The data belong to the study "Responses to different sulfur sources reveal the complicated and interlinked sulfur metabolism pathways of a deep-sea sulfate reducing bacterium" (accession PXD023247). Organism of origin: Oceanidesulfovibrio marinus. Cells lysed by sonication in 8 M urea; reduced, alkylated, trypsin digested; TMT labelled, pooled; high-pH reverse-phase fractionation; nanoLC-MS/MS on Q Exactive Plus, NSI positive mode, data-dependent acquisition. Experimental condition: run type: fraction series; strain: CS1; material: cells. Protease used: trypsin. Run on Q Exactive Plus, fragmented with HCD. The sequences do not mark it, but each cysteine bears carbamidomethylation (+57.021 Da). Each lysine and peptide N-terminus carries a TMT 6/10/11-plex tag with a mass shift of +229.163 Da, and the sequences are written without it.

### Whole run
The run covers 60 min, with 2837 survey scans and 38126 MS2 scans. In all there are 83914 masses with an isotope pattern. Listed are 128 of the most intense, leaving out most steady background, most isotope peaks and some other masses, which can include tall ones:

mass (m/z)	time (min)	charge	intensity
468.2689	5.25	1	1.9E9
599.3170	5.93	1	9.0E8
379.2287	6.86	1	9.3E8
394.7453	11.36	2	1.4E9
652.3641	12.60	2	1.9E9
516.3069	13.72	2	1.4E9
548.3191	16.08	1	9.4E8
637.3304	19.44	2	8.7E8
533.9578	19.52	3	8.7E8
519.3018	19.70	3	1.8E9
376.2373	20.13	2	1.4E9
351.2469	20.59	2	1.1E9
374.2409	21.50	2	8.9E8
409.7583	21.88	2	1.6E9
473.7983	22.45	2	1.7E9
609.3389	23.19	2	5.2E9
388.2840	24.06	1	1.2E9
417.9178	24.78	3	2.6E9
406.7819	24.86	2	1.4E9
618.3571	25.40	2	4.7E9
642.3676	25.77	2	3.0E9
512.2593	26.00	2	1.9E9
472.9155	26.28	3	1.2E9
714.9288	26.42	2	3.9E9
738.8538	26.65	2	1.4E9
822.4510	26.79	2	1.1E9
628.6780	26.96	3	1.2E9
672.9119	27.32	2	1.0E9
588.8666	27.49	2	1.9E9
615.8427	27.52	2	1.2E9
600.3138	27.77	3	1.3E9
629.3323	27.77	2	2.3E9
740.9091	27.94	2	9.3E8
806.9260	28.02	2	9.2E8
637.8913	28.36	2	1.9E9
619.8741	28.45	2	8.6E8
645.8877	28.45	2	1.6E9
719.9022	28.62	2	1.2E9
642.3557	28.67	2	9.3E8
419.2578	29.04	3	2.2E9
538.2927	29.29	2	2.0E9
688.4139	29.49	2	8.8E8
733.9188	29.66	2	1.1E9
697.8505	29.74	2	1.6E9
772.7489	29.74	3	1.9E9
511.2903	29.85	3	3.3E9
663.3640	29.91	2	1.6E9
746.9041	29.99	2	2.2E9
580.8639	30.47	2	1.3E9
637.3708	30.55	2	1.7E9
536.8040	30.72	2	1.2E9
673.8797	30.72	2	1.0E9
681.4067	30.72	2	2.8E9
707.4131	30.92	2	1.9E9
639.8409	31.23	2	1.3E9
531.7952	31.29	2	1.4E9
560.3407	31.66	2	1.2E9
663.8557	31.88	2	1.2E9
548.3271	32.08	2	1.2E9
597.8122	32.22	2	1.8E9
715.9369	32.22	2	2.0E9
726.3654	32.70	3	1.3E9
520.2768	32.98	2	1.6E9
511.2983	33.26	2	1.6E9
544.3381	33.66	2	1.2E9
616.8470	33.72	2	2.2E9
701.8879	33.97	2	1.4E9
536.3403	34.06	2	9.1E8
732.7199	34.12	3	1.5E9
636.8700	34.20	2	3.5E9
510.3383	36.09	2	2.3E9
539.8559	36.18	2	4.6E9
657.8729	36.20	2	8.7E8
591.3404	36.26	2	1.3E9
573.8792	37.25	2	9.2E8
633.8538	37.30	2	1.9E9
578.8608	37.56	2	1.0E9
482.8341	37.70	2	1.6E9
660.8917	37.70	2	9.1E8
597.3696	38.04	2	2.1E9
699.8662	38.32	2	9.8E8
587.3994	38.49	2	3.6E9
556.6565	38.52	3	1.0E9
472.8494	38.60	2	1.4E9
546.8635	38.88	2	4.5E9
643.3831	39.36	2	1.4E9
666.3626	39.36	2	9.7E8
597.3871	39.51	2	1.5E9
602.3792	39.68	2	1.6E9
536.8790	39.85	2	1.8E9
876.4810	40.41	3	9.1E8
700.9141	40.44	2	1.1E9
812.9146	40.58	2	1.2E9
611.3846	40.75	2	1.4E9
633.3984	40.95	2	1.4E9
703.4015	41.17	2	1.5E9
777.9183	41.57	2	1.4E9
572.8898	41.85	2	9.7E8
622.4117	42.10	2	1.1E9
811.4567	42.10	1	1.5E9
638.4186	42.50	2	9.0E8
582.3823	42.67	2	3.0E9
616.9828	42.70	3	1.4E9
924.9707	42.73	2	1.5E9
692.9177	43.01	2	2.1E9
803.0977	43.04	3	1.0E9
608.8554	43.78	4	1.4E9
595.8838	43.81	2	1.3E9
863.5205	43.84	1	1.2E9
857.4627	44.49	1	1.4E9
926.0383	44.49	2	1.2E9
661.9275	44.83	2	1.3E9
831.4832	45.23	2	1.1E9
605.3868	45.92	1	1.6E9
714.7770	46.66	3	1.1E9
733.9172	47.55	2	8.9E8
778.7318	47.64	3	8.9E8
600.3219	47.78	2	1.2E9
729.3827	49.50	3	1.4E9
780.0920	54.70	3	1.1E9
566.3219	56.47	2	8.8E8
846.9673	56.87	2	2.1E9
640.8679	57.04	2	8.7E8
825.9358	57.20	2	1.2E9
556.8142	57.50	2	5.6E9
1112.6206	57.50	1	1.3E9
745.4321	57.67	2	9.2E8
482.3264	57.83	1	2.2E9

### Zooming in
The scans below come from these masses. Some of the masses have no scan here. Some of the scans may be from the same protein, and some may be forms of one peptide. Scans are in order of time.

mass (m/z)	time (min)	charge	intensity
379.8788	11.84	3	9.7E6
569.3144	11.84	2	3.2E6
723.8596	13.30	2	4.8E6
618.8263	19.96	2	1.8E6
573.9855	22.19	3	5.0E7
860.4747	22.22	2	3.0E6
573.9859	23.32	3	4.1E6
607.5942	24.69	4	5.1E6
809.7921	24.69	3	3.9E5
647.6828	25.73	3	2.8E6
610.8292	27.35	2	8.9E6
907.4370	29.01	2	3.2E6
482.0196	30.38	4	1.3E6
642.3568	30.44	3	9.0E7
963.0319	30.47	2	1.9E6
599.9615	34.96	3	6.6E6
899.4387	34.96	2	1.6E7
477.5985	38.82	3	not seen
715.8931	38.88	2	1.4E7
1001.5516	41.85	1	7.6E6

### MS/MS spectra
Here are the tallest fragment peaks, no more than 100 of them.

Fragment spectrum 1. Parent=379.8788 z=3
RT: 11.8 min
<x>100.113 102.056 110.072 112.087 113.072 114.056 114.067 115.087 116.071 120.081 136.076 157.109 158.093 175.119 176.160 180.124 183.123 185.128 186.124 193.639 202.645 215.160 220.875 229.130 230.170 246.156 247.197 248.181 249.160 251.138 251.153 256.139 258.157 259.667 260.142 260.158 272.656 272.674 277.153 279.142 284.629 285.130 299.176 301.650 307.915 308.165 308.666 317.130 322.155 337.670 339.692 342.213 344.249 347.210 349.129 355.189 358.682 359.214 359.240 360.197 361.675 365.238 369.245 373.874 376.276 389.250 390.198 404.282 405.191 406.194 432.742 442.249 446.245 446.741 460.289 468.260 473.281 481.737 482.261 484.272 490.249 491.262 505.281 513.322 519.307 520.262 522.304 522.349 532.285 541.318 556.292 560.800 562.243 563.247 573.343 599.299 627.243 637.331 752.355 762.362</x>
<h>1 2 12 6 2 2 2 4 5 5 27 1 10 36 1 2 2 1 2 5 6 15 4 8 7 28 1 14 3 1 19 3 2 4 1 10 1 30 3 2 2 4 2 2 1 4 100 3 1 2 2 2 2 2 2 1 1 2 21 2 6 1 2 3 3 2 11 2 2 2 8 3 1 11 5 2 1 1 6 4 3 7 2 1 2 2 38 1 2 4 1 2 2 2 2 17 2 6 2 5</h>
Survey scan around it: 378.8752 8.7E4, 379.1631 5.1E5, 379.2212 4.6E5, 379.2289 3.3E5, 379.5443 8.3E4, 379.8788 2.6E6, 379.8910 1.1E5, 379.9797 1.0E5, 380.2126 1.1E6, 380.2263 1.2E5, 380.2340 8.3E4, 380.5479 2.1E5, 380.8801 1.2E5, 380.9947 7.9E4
Candidate sequences: {"RDDYLAR": "confident"}
Source protein: ABC transporter ATP-binding protein (E8L03_18090, A0ABX6NJ93)
Ions assigned: b3^2 (308.666), y4 (522.304), y1 (175.119), y2 (246.156), Imm-Y (136.076), y3 (359.240), b2^2 (251.153), b3-NH3 (599.299), b5^2 (446.741), b4^2 (390.198), y1-NH3 (158.093), y2-NH3 (229.130), whole tag (230.170), y5 (637.331), Imm-R-NH3 (112.087), b6^2 (482.261), b1^2 (193.639), b4-NH3 (762.362), b2-NH3 (484.272), p-H2O^3 (373.874), int. YL-CO (249.160), int. YL (277.153), y4-NH3 (505.281), y3-NH3 (342.213), y6 (752.355), y3^2 (180.124), y1-H2O (157.109), int. LA (185.128)

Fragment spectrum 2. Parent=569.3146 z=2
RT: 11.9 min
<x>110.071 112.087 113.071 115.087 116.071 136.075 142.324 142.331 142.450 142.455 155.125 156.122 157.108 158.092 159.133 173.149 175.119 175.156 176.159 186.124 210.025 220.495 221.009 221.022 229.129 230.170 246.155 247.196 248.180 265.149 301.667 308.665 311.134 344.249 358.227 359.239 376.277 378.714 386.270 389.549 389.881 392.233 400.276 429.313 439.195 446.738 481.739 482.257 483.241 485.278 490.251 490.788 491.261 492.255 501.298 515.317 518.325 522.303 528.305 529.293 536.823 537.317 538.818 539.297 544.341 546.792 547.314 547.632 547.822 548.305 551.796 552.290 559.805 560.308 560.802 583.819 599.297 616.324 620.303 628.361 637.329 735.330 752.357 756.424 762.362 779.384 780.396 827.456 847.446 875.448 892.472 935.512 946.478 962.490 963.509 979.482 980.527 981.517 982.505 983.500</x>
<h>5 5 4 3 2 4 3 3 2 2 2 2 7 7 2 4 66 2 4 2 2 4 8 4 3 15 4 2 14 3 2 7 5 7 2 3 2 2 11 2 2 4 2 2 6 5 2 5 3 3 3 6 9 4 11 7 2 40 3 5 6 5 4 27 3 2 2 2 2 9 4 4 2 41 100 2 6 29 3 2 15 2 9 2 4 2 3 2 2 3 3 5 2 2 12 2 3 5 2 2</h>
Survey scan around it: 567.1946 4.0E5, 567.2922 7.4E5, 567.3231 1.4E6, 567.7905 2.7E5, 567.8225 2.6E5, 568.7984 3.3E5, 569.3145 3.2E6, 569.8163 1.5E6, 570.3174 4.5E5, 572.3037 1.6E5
The same neutral mass as scan 1, in a different charge state and at about the same time. Shared peaks include scan 1's b5^2, b6^2, y1, y2, y3, y4, y5 and y6.
Candidate sequences: {"RDDYLAR": "confident"}
Source protein: ABC transporter ATP-binding protein (E8L03_18090, A0ABX6NJ93)
Ions assigned: p-NH3^2 (560.802), y1 (175.119), p-H2O^2 (560.308), y4 (522.303), b3 (616.324), whole tag (230.170), y5 (637.329), b6 (963.509), b1 (386.270), b2 (501.298), y6 (752.357), y1-H2O (157.108), y1-NH3 (158.092), b3-NH3 (599.297), b5^2 (446.738), b6^2 (482.257), a6 (935.512), Imm-R-NH3 (112.087), y2 (246.155), Imm-Y (136.075), b4-NH3 (762.362), y2-NH3 (229.129), y3 (359.239), y5-NH3 (620.303), b5-NH3 (875.448), b5 (892.472), y6-NH3 (735.330), b4 (779.384), b6-NH3 (946.478)

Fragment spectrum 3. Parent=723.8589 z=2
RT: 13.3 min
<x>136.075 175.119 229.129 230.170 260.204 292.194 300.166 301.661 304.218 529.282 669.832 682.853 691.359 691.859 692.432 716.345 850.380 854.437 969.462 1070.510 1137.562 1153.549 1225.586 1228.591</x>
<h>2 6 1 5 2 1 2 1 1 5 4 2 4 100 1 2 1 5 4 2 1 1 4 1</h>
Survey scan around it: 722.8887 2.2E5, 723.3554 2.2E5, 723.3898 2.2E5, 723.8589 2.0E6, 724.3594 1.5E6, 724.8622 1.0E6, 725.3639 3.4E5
Candidate sequences: {"M(ox)TDSSTYVAAR": "fairly confident"}
Source protein: ABC transporter substrate-binding protein (DQK91_15525, A0A6P1ZGX9)
Ions assigned: p-CH4SO^2 (691.859), y1 (175.119), y8 (854.437), whole tag (230.170), b3-CH4SO (529.282), y9 (969.462), Imm-Y (136.075), y10 (1070.510), y3-NH3 (300.166), y2-NH3 (229.129), b6-H2O (850.380), b9-CH4SO (1137.562)

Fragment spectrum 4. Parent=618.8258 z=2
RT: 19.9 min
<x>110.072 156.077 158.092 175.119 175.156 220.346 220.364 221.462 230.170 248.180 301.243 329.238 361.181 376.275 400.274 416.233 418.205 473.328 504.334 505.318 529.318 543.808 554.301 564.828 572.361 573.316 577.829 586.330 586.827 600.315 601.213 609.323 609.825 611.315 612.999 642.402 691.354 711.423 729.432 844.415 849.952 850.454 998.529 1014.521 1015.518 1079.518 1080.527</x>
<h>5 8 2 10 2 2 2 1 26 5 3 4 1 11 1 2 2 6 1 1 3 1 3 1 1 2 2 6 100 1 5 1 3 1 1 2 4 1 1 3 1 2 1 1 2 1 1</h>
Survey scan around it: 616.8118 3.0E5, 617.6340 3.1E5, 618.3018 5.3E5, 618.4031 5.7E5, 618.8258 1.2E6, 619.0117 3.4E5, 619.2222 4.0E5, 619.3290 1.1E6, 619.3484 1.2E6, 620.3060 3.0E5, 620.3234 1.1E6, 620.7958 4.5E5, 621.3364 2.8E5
Candidate sequences: {"VAELSM(ox)GER": "fairly confident"}
Source protein: ABC transporter ATP-binding protein (E8L03_18090, A0ABX6NJ93)
Ions assigned: p-CH4SO^2 (586.827), whole tag (230.170), y1 (175.119), b1 (329.238), p-H2O^2 (609.825), y8-CH4SO (844.415), a1 (301.243), b3 (529.318), y1-NH3 (158.092), b4 (642.402), b8-CH4SO (998.529), b5 (729.432), b5-H2O (711.423), b2 (400.274), y3 (361.181)

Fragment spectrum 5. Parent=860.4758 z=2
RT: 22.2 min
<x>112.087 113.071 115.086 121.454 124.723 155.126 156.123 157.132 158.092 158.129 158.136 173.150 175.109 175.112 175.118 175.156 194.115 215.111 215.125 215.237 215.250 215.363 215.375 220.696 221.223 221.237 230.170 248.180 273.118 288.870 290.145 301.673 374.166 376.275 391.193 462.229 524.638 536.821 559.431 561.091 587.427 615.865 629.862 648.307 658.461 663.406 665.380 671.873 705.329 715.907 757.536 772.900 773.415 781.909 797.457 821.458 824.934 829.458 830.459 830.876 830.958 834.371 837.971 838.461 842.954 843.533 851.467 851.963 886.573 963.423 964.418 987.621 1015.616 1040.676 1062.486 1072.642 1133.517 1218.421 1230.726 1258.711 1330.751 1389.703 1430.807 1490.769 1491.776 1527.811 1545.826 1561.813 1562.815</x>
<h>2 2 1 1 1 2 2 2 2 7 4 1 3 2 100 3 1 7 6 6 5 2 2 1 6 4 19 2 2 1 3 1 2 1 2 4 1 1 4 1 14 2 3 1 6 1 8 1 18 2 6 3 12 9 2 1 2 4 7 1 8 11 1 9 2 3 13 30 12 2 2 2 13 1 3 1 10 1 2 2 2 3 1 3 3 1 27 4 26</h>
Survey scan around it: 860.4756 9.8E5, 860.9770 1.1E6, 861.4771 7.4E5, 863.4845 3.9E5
Candidate sequences: {"KAVEEGWATDR": "confident"}
Source protein: ABC transporter substrate-binding protein (DQK91_15525, A0A6P1ZGX9)
Ions assigned: y1 (175.118), p-NH3^2 (851.963), b10 (1545.826), whole tag (230.170), y6 (705.329), b1 (587.427), b5 (1015.616), p-H2O^2 (851.467), b10^2 (773.415), b4 (886.573), y7 (834.371), y10 (1133.517), b8^2 (665.380), b2 (658.461), b3 (757.536), a1 (559.431), y4 (462.229), b7^2 (629.862), y9 (1062.486), y2 (290.145), Imm-R-NH3 (112.087), y1-NH3 (158.092), b9^2 (715.907), y8 isotope (964.418), y3-NH3 (374.166), y8 (963.423), a7 (1230.726), y2-NH3 (273.118), a5 (987.621), y3 (391.193), b7 (1258.711), y5 (648.307), b6^2 (536.821), b6 (1072.642), b9 (1430.807), b10-H2O (1527.811)

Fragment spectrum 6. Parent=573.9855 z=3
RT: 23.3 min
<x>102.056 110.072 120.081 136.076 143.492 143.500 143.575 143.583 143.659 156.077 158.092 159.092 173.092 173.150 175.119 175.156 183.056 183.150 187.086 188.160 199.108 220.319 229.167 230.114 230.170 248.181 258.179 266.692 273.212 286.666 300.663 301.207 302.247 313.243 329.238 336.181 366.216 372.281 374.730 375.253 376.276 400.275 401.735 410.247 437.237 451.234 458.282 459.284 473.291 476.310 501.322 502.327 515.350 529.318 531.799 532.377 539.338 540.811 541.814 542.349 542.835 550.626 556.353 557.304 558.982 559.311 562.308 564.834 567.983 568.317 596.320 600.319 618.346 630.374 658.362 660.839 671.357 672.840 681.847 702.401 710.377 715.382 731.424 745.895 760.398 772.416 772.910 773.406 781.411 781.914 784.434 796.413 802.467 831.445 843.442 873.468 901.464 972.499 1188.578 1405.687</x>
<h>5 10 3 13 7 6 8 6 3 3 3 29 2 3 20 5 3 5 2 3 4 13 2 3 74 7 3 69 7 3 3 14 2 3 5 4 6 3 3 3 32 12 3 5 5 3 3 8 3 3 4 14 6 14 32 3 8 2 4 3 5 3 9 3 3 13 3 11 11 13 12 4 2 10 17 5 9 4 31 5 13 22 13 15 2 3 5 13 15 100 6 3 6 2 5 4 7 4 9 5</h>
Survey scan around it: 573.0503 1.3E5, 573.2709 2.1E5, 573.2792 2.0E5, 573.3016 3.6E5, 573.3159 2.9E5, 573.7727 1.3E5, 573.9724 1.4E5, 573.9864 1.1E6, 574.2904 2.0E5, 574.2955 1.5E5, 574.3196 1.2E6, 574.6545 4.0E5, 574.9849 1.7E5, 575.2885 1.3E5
Candidate sequences: {"AVEEGWATDRK": "confident"}
Source protein: ABC transporter substrate-binding protein (DQK91_15525, A0A6P1ZGX9)
Ions assigned: whole tag (230.170), y2^2 (266.692), y7^2 (531.799), y1 (376.276), Imm-W (159.092), b5 (715.382), b4 (658.362), b3 (529.318), b1 (301.207), p-H2O^3 isotope (568.317), y4-NH3 (731.424), y10^2 (710.377), y8^2 (596.320), b2 (400.275), p-H2O^3 (567.983), y3-NH3 (630.374), b9 (1188.578), b6 (901.464), a1 (273.212), y2-NH3 (515.350), y5-NH3 (802.467), y4-NH3^2 (366.216), y9^2 (660.839), y5^2 (410.247), Imm-E (102.056), b10^2 (672.840), b7 (972.499), a6 (873.468), a3 (501.322), y2 (532.377), y5-NH3^2 (401.735), y4^2 (374.730), a2 (372.281), y2-NH3^2 (258.179), int. AT (173.092)

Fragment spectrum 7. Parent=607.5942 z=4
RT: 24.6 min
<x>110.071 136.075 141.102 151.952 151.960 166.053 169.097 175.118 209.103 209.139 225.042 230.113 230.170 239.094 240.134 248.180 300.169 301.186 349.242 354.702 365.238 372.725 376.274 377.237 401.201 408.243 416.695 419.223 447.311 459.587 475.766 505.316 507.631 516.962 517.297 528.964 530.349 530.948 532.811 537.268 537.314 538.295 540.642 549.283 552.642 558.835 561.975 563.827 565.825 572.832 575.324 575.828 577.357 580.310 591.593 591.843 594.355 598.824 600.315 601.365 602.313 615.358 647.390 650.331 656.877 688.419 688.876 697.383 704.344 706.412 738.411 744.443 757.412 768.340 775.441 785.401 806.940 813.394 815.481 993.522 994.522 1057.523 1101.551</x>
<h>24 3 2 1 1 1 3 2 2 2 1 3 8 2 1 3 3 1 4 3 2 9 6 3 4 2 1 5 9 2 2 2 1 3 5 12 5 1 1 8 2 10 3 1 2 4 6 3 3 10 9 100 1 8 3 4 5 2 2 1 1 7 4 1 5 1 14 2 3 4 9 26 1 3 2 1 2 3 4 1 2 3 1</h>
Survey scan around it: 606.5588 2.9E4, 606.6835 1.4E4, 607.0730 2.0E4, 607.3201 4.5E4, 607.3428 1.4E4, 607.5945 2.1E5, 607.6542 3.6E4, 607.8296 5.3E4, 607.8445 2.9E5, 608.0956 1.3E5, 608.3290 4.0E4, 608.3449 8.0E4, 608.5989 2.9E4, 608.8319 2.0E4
Candidate sequences: {"EKEVDAVM(ox)VHAPAAEK": "confident"}
Source protein: ABC transporter substrate-binding protein (DQK91_15525, A0A6P1ZGX9)
Ions assigned: y5 (744.443), Imm-H (110.071), b8^2 (688.876), b10^3 (538.295), b9^2 (738.411), y5^2 (372.725), whole tag (230.170), b7^2 (615.358), y1 (376.274), b11^3 (561.975), y8-H2O^2 (517.297), y6 (815.481), y4 (647.390), p-CH4SO^4 isotope (591.843), p-CH4SO^4 (591.593), b6^2 (565.825), y2 (505.316), y6^2 (408.243), b10^2 (806.940), int. APA (240.134)

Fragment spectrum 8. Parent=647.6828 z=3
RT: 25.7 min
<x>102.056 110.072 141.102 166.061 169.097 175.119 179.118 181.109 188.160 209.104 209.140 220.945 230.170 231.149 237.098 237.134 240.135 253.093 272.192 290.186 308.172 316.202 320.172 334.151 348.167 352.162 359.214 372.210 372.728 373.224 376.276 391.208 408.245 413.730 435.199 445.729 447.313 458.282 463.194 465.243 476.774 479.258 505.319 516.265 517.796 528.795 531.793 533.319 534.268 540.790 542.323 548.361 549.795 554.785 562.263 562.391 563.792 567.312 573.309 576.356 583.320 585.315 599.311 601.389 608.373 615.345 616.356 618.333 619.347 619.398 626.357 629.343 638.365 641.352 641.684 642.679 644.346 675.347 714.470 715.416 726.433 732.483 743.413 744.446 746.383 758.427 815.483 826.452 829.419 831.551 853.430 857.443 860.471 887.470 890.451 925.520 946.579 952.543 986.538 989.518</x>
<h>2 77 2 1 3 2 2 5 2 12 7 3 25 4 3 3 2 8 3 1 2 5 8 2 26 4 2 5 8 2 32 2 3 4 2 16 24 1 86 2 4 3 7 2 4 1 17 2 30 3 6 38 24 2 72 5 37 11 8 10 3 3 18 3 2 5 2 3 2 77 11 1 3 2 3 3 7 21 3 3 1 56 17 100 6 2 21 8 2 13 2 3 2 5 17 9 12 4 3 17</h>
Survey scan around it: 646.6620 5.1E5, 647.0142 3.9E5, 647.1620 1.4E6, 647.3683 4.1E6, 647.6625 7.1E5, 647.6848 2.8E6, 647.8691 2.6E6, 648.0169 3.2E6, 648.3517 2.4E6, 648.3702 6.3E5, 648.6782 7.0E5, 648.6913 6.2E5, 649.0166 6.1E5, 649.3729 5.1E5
Against scan 7, this peptide measures about 486.32 Da lighter. The peaks in common include that scan's y1, y2, y5, y5^2, y6 and y6^2. Moved by the same mass, divided by the ion's charge: scan 7's b10^2 to 563.792 (b8^2 here).
Candidate sequences: {"EVDAVM(ox)VHAPAAEK": "fairly confident"}
Source protein: ABC transporter substrate-binding protein (DQK91_15525, A0A6P1ZGX9)
Ions assigned: y5 (744.446), Imm-H (110.072), b8^2 (563.792), y1 (376.276), whole tag (230.170), y6 (815.483), b9^2 (599.311), b7 (989.518), b6 (890.451), b5 (743.413), p-CH4SO^3 (626.357), y3 (576.356), b7-CH4SO (925.520), y5^2 (372.728), b3 (573.309), b6-CH4SO (826.452), b4 (644.346), y2 (505.319), y7^2 (476.774), y8-NH3^2 (517.796), y7 (952.543), p-H2O^3 (641.684), y6^2 (408.245), a5 (715.416), int. VHA (308.172), b1 (359.214), int. APA (240.135), Imm-E (102.056), b8-H2O^2 (554.785), b2 (458.282), y5-H2O (726.433)

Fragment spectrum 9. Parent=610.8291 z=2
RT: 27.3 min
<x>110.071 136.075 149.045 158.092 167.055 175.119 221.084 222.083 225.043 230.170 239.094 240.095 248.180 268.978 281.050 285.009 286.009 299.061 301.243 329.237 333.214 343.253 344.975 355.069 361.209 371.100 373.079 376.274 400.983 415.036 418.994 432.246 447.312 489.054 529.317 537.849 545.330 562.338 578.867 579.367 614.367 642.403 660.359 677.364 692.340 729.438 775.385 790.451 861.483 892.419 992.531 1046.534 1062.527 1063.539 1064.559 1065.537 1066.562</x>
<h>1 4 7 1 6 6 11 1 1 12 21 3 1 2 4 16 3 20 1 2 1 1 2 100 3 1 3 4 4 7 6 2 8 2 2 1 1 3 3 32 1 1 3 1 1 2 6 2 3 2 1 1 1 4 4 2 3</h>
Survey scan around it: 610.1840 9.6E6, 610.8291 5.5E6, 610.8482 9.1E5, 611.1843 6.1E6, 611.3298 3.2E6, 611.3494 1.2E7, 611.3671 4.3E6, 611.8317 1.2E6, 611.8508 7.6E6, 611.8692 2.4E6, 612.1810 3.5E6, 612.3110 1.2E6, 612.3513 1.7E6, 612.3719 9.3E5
Compared with scan 4, this peptide measures about 15.99 Da lighter. Shared peaks include scan 4's b1, b3, b4, b5 and y1.
Candidate sequences: {"VAELSMGER": "fairly confident"}
Source protein: ABC transporter ATP-binding protein (E8L03_18090, A0ABX6NJ93)
Ions assigned: whole tag (230.170), y1 (175.119), b1 (329.237), y8 (892.419), b5 (729.438), b3 (529.317), a1 (301.243), y6 (692.340), y1-NH3 (158.092), b8 (1046.534), b4 (642.403)

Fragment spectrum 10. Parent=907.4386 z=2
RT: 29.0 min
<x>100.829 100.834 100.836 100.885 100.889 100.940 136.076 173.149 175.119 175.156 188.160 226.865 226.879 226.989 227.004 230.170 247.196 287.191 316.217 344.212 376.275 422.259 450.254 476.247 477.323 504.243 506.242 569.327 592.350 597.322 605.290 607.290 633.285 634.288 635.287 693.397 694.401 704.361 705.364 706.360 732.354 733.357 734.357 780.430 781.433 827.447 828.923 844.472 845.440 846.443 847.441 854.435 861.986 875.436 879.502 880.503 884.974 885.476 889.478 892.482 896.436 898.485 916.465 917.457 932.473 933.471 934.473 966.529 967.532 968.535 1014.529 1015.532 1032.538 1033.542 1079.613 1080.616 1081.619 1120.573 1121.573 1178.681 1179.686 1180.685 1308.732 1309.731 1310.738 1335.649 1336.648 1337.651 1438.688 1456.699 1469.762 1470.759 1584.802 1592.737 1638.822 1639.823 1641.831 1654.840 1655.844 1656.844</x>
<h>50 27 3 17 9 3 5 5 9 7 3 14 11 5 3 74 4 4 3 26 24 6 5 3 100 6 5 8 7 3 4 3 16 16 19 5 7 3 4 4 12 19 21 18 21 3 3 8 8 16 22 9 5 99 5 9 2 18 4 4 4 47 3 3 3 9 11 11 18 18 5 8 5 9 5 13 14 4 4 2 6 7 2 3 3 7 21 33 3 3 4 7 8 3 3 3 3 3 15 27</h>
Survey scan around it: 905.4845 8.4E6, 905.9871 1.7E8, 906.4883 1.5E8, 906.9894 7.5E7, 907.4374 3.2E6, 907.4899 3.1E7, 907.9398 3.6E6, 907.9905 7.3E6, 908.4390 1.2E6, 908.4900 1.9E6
Candidate sequences: {"GYFM(ox)TDSSTYVAAR": "fairly confident"}
Source protein: ABC transporter substrate-binding protein (DQK91_15525, A0A6P1ZGX9)
Ions assigned: p-CH4SO^2 (875.436), whole tag (230.170), y8 (854.435), y1 (175.119), a3 (569.327), a2 (422.259), b2 (450.254), Imm-Y (136.076), b1 (287.191), b6-CH4SO (896.436), b3 (597.322)
Likely also present: NCEVLSVSTDTK/2 at m/z 905.99, with y1 (376.275), y2 (477.323), b2 (504.243), y3 (592.350), b3 (633.285), y4 (693.397), b4 (732.354), y5 (780.430), b5 (845.440), y6 (879.502), b6 (932.473), y7 (966.529), y8 (1079.613), y9 (1178.681)

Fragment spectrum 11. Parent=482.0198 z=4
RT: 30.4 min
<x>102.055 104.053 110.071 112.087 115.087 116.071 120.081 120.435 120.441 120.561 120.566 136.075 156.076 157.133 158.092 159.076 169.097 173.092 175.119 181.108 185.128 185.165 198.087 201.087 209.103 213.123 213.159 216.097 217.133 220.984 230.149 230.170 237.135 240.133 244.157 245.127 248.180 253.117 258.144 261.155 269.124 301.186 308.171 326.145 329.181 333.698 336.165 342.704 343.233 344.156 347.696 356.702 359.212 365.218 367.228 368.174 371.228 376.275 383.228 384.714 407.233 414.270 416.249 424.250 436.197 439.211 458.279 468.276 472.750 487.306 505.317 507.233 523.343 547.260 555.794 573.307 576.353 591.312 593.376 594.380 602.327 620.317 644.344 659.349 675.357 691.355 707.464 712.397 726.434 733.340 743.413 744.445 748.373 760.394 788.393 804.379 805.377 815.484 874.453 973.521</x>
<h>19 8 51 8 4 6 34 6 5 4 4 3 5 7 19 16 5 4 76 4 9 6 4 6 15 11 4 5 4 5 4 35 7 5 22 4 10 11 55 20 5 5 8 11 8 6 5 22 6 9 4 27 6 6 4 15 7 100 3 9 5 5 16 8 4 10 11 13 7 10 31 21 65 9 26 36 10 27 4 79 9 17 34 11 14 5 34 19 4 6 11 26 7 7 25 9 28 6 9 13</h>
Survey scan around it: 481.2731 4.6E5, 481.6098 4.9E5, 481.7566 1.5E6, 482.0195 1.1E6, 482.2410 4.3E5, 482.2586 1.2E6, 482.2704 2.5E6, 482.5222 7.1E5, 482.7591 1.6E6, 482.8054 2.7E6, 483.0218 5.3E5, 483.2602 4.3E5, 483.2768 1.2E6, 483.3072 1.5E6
Against scan 8, this peptide measures about 15.98 Da lighter. The peaks in common include scan 8's b3, b4, b5, y1, y2, y3, y5 and y6. Moved by the same mass, divided by the ion's charge: that scan's b7 to 973.521, b8^2 to 555.794, b9^2 to 591.312.
Candidate sequences: {"EVDAVMVHAPAAEK": "confident"}
Source protein: ABC transporter substrate-binding protein (DQK91_15525, A0A6P1ZGX9)
Ions assigned: y1 (376.275), Imm-H (110.071), b3 (573.307), whole tag (230.170), b4 (644.344), y2 (505.317), b9^2 (591.312), b8^2 (555.794), y5 (744.445), y2-H2O^2 (244.157), Imm-E (102.055), int. MVH (368.174), b11^2 (675.357), b7 (973.521), b5 (743.413), b2 (458.279), y2-H2O (487.306), y3 (576.353), int. MVHA (439.211), b6 (874.453), Imm-M (104.053), int. VHA (308.171), y6 (815.484), b1 (359.212), int. APA (240.133), y5-H2O (726.434)

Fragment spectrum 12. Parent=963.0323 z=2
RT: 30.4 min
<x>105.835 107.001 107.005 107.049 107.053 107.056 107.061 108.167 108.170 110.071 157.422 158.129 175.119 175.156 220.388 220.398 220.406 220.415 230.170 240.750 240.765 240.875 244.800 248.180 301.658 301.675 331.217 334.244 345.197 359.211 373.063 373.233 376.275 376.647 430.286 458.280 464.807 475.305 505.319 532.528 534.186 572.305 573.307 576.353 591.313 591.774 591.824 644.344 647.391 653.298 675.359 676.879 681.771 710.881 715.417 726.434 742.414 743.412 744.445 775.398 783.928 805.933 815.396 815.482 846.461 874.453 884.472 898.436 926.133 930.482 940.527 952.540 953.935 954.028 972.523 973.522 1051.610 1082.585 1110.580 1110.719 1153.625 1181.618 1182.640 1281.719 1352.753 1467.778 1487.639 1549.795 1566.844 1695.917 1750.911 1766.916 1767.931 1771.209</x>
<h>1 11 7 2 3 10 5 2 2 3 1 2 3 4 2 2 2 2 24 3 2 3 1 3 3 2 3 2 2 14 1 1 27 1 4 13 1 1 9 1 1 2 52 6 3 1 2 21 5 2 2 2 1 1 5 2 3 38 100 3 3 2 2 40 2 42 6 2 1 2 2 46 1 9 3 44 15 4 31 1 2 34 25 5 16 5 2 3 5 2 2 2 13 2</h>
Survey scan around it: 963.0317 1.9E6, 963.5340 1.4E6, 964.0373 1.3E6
The same neutral mass as scan 11, at another charge and at about the same time. The peaks in common include that scan's b7, b9^2, b11^2, y1, y2, y3, y5 and y6.
Candidate sequences: {"EVDAVMVHAPAAEK": "confident"}
Source protein: ABC transporter substrate-binding protein (DQK91_15525, A0A6P1ZGX9)
Ions assigned: y5 (744.445), b3 (573.307), y7 (952.540), b7 (973.522), b6 (874.453), y6 (815.482), b5 (743.412), b9 (1181.618), b8 (1110.580), y1 (376.275), y9 (1182.640), whole tag (230.170), b4 (644.344), y11 (1352.753), y8 (1051.610), b1 (359.211), b2 (458.280), y2 (505.319), p-H2O^2 (954.028), y3 (576.353), y10 (1281.719), y12 (1467.778), a5 (715.417), y13 (1566.844), y4 (647.391), a8 (1082.585), a2 (430.286), y13^2 (783.928), b13^2 (775.398), b13 (1549.795), a1 (331.217), b9^2 (591.313), Imm-H (110.071), y9^2 (591.824), y11^2 (676.879), a9 (1153.625), a6 (846.461), b11^2 (675.359), y5-H2O (726.434), b12^2 (710.881)

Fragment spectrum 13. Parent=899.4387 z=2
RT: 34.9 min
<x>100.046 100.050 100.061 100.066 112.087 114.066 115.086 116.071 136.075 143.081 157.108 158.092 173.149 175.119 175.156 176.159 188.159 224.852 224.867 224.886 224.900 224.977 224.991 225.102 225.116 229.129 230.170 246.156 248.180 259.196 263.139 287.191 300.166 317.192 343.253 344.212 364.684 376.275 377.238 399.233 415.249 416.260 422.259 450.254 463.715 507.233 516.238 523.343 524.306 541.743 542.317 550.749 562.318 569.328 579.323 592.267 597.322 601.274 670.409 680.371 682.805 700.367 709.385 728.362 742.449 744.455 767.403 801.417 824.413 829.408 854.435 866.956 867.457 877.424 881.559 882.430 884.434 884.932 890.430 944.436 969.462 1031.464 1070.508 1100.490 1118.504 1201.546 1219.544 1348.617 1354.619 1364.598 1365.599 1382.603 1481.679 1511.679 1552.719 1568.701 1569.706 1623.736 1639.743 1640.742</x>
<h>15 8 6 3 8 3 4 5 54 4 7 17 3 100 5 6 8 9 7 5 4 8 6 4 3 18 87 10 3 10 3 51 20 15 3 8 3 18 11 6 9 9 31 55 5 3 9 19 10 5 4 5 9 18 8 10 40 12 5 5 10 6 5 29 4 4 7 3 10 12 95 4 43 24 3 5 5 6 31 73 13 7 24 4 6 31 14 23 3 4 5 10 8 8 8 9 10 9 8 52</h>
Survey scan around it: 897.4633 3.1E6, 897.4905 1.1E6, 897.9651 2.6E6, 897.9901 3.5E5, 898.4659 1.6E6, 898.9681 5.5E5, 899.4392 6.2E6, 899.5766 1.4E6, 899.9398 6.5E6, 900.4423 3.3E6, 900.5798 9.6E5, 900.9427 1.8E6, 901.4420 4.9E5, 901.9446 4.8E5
Compared with scan 10, the neutral mass is about 16.00 Da lighter. Shared peaks include scan 10's b1, b2, b3, y1 and y8.
Candidate sequences: {"GYFMTDSSTYVAAR": "confident"}
Source protein: ABC transporter substrate-binding protein (DQK91_15525, A0A6P1ZGX9)
Ions assigned: y1 (175.119), y8 (854.435), whole tag (230.170), b6 (944.436), b2 (450.254), Imm-Y (136.075), b1 (287.191), b3 (597.322), y11 (1201.546), a2 (422.259), p-H2O^2 (890.430), b4 (728.362), y10 (1070.508), y12 (1348.617), y3-NH3 (300.166), a3 (569.328), y2-NH3 (229.129), y1-NH3 (158.092), y3 (317.192), b9 (1219.544), y9 (969.462), b5 (829.408), y11^2 (601.274), y11-H2O^2 (592.267), y2 (246.156), b10 (1382.603), a1 (259.196), y4 (416.260), y13 (1511.679), y5 (579.323), b12 (1552.719), b11 (1481.679), Imm-R-NH3 (112.087), y7 (767.403), b7 (1031.464), y1-H2O (157.108), a4 (700.367), b8 (1118.504), y4-NH3 (399.233), y6 (680.371), b10-H2O isotope (1365.599), b8-H2O (1100.490), int. AA (143.081), b10-H2O (1364.598), int. AA-CO (115.086), a10 (1354.619), int. YV (263.139), a5 (801.417)

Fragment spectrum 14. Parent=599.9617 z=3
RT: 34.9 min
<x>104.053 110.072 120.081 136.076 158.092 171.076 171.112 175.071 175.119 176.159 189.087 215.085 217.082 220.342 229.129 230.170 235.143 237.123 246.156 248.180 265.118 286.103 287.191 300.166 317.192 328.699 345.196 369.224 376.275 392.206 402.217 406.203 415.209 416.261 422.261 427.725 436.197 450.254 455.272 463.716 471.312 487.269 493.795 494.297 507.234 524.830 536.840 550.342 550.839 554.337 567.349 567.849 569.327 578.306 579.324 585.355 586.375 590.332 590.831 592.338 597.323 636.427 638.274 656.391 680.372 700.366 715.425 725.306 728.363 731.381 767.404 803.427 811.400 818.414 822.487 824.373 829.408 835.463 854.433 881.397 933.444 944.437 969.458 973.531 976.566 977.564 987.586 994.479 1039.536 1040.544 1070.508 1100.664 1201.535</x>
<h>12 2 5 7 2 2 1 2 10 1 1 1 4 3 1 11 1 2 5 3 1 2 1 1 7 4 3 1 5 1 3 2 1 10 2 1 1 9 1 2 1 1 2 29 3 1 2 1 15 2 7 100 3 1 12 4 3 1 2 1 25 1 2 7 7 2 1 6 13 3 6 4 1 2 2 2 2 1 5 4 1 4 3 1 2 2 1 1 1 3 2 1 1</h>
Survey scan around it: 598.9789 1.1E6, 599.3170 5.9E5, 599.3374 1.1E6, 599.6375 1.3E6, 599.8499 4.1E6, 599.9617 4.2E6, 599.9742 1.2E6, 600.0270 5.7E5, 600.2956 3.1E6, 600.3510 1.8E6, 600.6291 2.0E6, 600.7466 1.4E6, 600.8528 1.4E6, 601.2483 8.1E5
Same neutral mass as scan 13, at another charge and at about the same time. Shared peaks include that scan's y3, y4, y5, y6, y7, y8, y9 and y10.
Candidate sequences: {"GYFMTDSSTYVAAR": "confident"}
Source protein: ABC transporter substrate-binding protein (DQK91_15525, A0A6P1ZGX9)
Ions assigned: b3 (597.323), b4 (728.363), y5 (579.324), Imm-M (104.053), whole tag (230.170), y4 (416.261), y1 (175.119), b2 (450.254), Imm-Y (136.076), y3 (317.192), y6 (680.372), y7 (767.404), Imm-F (120.081), y8 (854.433), y2 (246.156), b6 (944.437), a3 (569.327), y9 (969.458), b5 (829.408), y10 (1070.508), a4 (700.366), y1-NH3 (158.092), a2 (422.261), y2-NH3 (229.129), y3-NH3 (300.166), b1 (287.191), y8^2 (427.725), b5-H2O (811.400)
Likely also present: LGANAM(ox)LGVSMATCR/3 at m/z 599.64, with y3 (436.197), b3 (471.312), y4 (507.234), b4 (585.355), y5 (638.274), b5 (656.391), y6 (725.306), b6 (803.427), y7 (824.373), y8 (881.397), b8 (973.531), y9 (994.479)

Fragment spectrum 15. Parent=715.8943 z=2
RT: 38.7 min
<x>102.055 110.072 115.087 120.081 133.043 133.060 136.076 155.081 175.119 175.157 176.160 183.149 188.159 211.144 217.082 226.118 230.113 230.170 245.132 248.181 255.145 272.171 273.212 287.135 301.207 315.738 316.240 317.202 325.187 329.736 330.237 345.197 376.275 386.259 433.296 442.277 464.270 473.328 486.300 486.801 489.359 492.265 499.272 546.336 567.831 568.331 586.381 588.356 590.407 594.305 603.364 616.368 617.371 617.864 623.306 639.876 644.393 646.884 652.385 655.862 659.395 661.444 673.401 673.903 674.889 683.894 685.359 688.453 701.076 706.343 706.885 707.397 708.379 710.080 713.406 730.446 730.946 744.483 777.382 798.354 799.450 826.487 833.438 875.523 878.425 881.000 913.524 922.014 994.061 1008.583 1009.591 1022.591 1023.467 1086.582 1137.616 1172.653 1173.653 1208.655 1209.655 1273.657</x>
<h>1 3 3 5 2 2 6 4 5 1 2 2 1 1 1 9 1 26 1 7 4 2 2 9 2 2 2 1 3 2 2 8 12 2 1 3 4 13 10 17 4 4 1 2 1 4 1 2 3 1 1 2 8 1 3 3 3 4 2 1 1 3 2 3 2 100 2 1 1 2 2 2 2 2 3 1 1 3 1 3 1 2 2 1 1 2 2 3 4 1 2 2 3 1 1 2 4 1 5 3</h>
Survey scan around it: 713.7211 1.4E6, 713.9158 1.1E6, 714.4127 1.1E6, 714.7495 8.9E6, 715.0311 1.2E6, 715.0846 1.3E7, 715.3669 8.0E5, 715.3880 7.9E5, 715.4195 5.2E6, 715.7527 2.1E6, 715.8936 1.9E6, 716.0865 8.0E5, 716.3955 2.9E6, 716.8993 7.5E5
Candidate sequences: {"DFMM(ox)ATLK": "fairly confident"}
Source protein: ABC transporter substrate-binding protein (DQK91_15525, A0A6P1ZGX9)
Ions assigned: p-CH4SO^2 (683.894), whole tag (230.170), y1 (376.275), b1 (345.197), Imm-F (120.081), a2 (464.270), y2 (489.359), b2 (492.265), b3 (623.306), y5-CH4SO (744.483), y3 (590.407), y4 (661.444), p-H2O^2 (706.885), y7-CH4SO (1022.591), b4-CH4SO (706.343), y6-CH4SO (875.523), b5-CH4SO (777.382), b6-CH4SO (878.425), a1 (317.202), y7 (1086.582)

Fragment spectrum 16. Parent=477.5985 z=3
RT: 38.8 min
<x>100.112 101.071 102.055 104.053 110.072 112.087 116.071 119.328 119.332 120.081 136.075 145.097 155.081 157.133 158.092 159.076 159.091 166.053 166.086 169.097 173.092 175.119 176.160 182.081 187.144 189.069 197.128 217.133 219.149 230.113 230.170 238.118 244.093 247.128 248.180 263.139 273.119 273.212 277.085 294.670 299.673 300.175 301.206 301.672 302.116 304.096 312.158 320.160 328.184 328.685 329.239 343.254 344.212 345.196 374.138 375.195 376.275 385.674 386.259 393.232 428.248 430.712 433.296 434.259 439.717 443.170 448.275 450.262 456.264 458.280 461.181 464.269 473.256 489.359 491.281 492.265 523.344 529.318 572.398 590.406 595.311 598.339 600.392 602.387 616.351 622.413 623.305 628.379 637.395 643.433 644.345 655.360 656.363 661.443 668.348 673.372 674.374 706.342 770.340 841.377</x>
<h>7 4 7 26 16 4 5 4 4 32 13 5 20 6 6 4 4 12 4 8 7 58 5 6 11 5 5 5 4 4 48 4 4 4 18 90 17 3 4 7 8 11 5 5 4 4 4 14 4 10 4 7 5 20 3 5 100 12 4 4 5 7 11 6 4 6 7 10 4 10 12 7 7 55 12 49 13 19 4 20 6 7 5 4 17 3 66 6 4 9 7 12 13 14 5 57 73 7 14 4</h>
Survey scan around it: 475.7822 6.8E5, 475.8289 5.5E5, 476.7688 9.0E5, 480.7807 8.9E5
Same neutral mass as scan 15, at another charge and at about the same time. Shared peaks include scan 15's b1, b2, b3, y1, y2, y3 and y4.
Candidate sequences: {"DFMM(ox)ATLK": "confident"}
Source protein: ABC transporter substrate-binding protein (DQK91_15525, A0A6P1ZGX9)
Ions assigned: y1 (376.275), b3 (623.305), y2 (489.359), b2 (492.265), whole tag (230.170), Imm-F (120.081), Imm-M (104.053), y3 (590.406), b1 (345.196), y4 (661.443), b4 (770.340), y4-H2O (643.433), a2 (464.269), b4-CH4SO (706.342), a3 (595.311), b5 (841.377), p-CH4SO^3 (456.264), y3-H2O (572.398)

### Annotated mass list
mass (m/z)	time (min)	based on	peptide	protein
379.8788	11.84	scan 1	RDDYLAR	ABC transporter ATP-binding protein (A0ABX6NJ93)
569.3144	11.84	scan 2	RDDYLAR	ABC transporter ATP-binding protein (A0ABX6NJ93)
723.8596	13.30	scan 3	M(ox)TDSSTYVAAR	ABC transporter substrate-binding protein (A0A6P1ZGX9)
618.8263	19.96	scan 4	VAELSM(ox)GER	ABC transporter ATP-binding protein (A0ABX6NJ93)
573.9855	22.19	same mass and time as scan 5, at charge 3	KAVEEGWATDR	ABC transporter substrate-binding protein (A0A6P1ZGX9)
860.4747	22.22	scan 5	KAVEEGWATDR	ABC transporter substrate-binding protein (A0A6P1ZGX9)
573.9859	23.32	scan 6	AVEEGWATDRK	ABC transporter substrate-binding protein (A0A6P1ZGX9)
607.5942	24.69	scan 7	EKEVDAVM(ox)VHAPAAEK	ABC transporter substrate-binding protein (A0A6P1ZGX9)
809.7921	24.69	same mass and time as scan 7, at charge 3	EKEVDAVM(ox)VHAPAAEK	ABC transporter substrate-binding protein (A0A6P1ZGX9)
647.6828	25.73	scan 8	EVDAVM(ox)VHAPAAEK	ABC transporter substrate-binding protein (A0A6P1ZGX9)
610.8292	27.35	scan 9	VAELSMGER	ABC transporter ATP-binding protein (A0ABX6NJ93)
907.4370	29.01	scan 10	GYFM(ox)TDSSTYVAAR	ABC transporter substrate-binding protein (A0A6P1ZGX9)
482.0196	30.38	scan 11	EVDAVMVHAPAAEK	ABC transporter substrate-binding protein (A0A6P1ZGX9)
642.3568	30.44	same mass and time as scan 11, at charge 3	EVDAVMVHAPAAEK	ABC transporter substrate-binding protein (A0A6P1ZGX9)
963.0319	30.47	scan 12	EVDAVMVHAPAAEK	ABC transporter substrate-binding protein (A0A6P1ZGX9)
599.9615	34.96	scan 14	GYFMTDSSTYVAAR	ABC transporter substrate-binding protein (A0A6P1ZGX9)
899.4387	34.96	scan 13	GYFMTDSSTYVAAR	ABC transporter substrate-binding protein (A0A6P1ZGX9)
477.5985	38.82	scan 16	DFMM(ox)ATLK	ABC transporter substrate-binding protein (A0A6P1ZGX9)
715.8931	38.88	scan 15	DFMM(ox)ATLK	ABC transporter substrate-binding protein (A0A6P1ZGX9)
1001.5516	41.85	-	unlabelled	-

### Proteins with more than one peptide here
- Scans 1, 2, 4 and 9: 2 peptides of ABC transporter ATP-binding protein (E8L03_18090, A0ABX6NJ93). These scans cover residues 113-119 and 137-145 of its 520 residues.
- Scans 3, 5, 6, 7, 8, 10, 11, 12, 13, 14, 15 and 16: 7 peptides of ABC transporter substrate-binding protein (DQK91_15525, A0A6P1ZGX9). These scans cover residues 78-105, 178-185 and 192-205 of its 281 residues.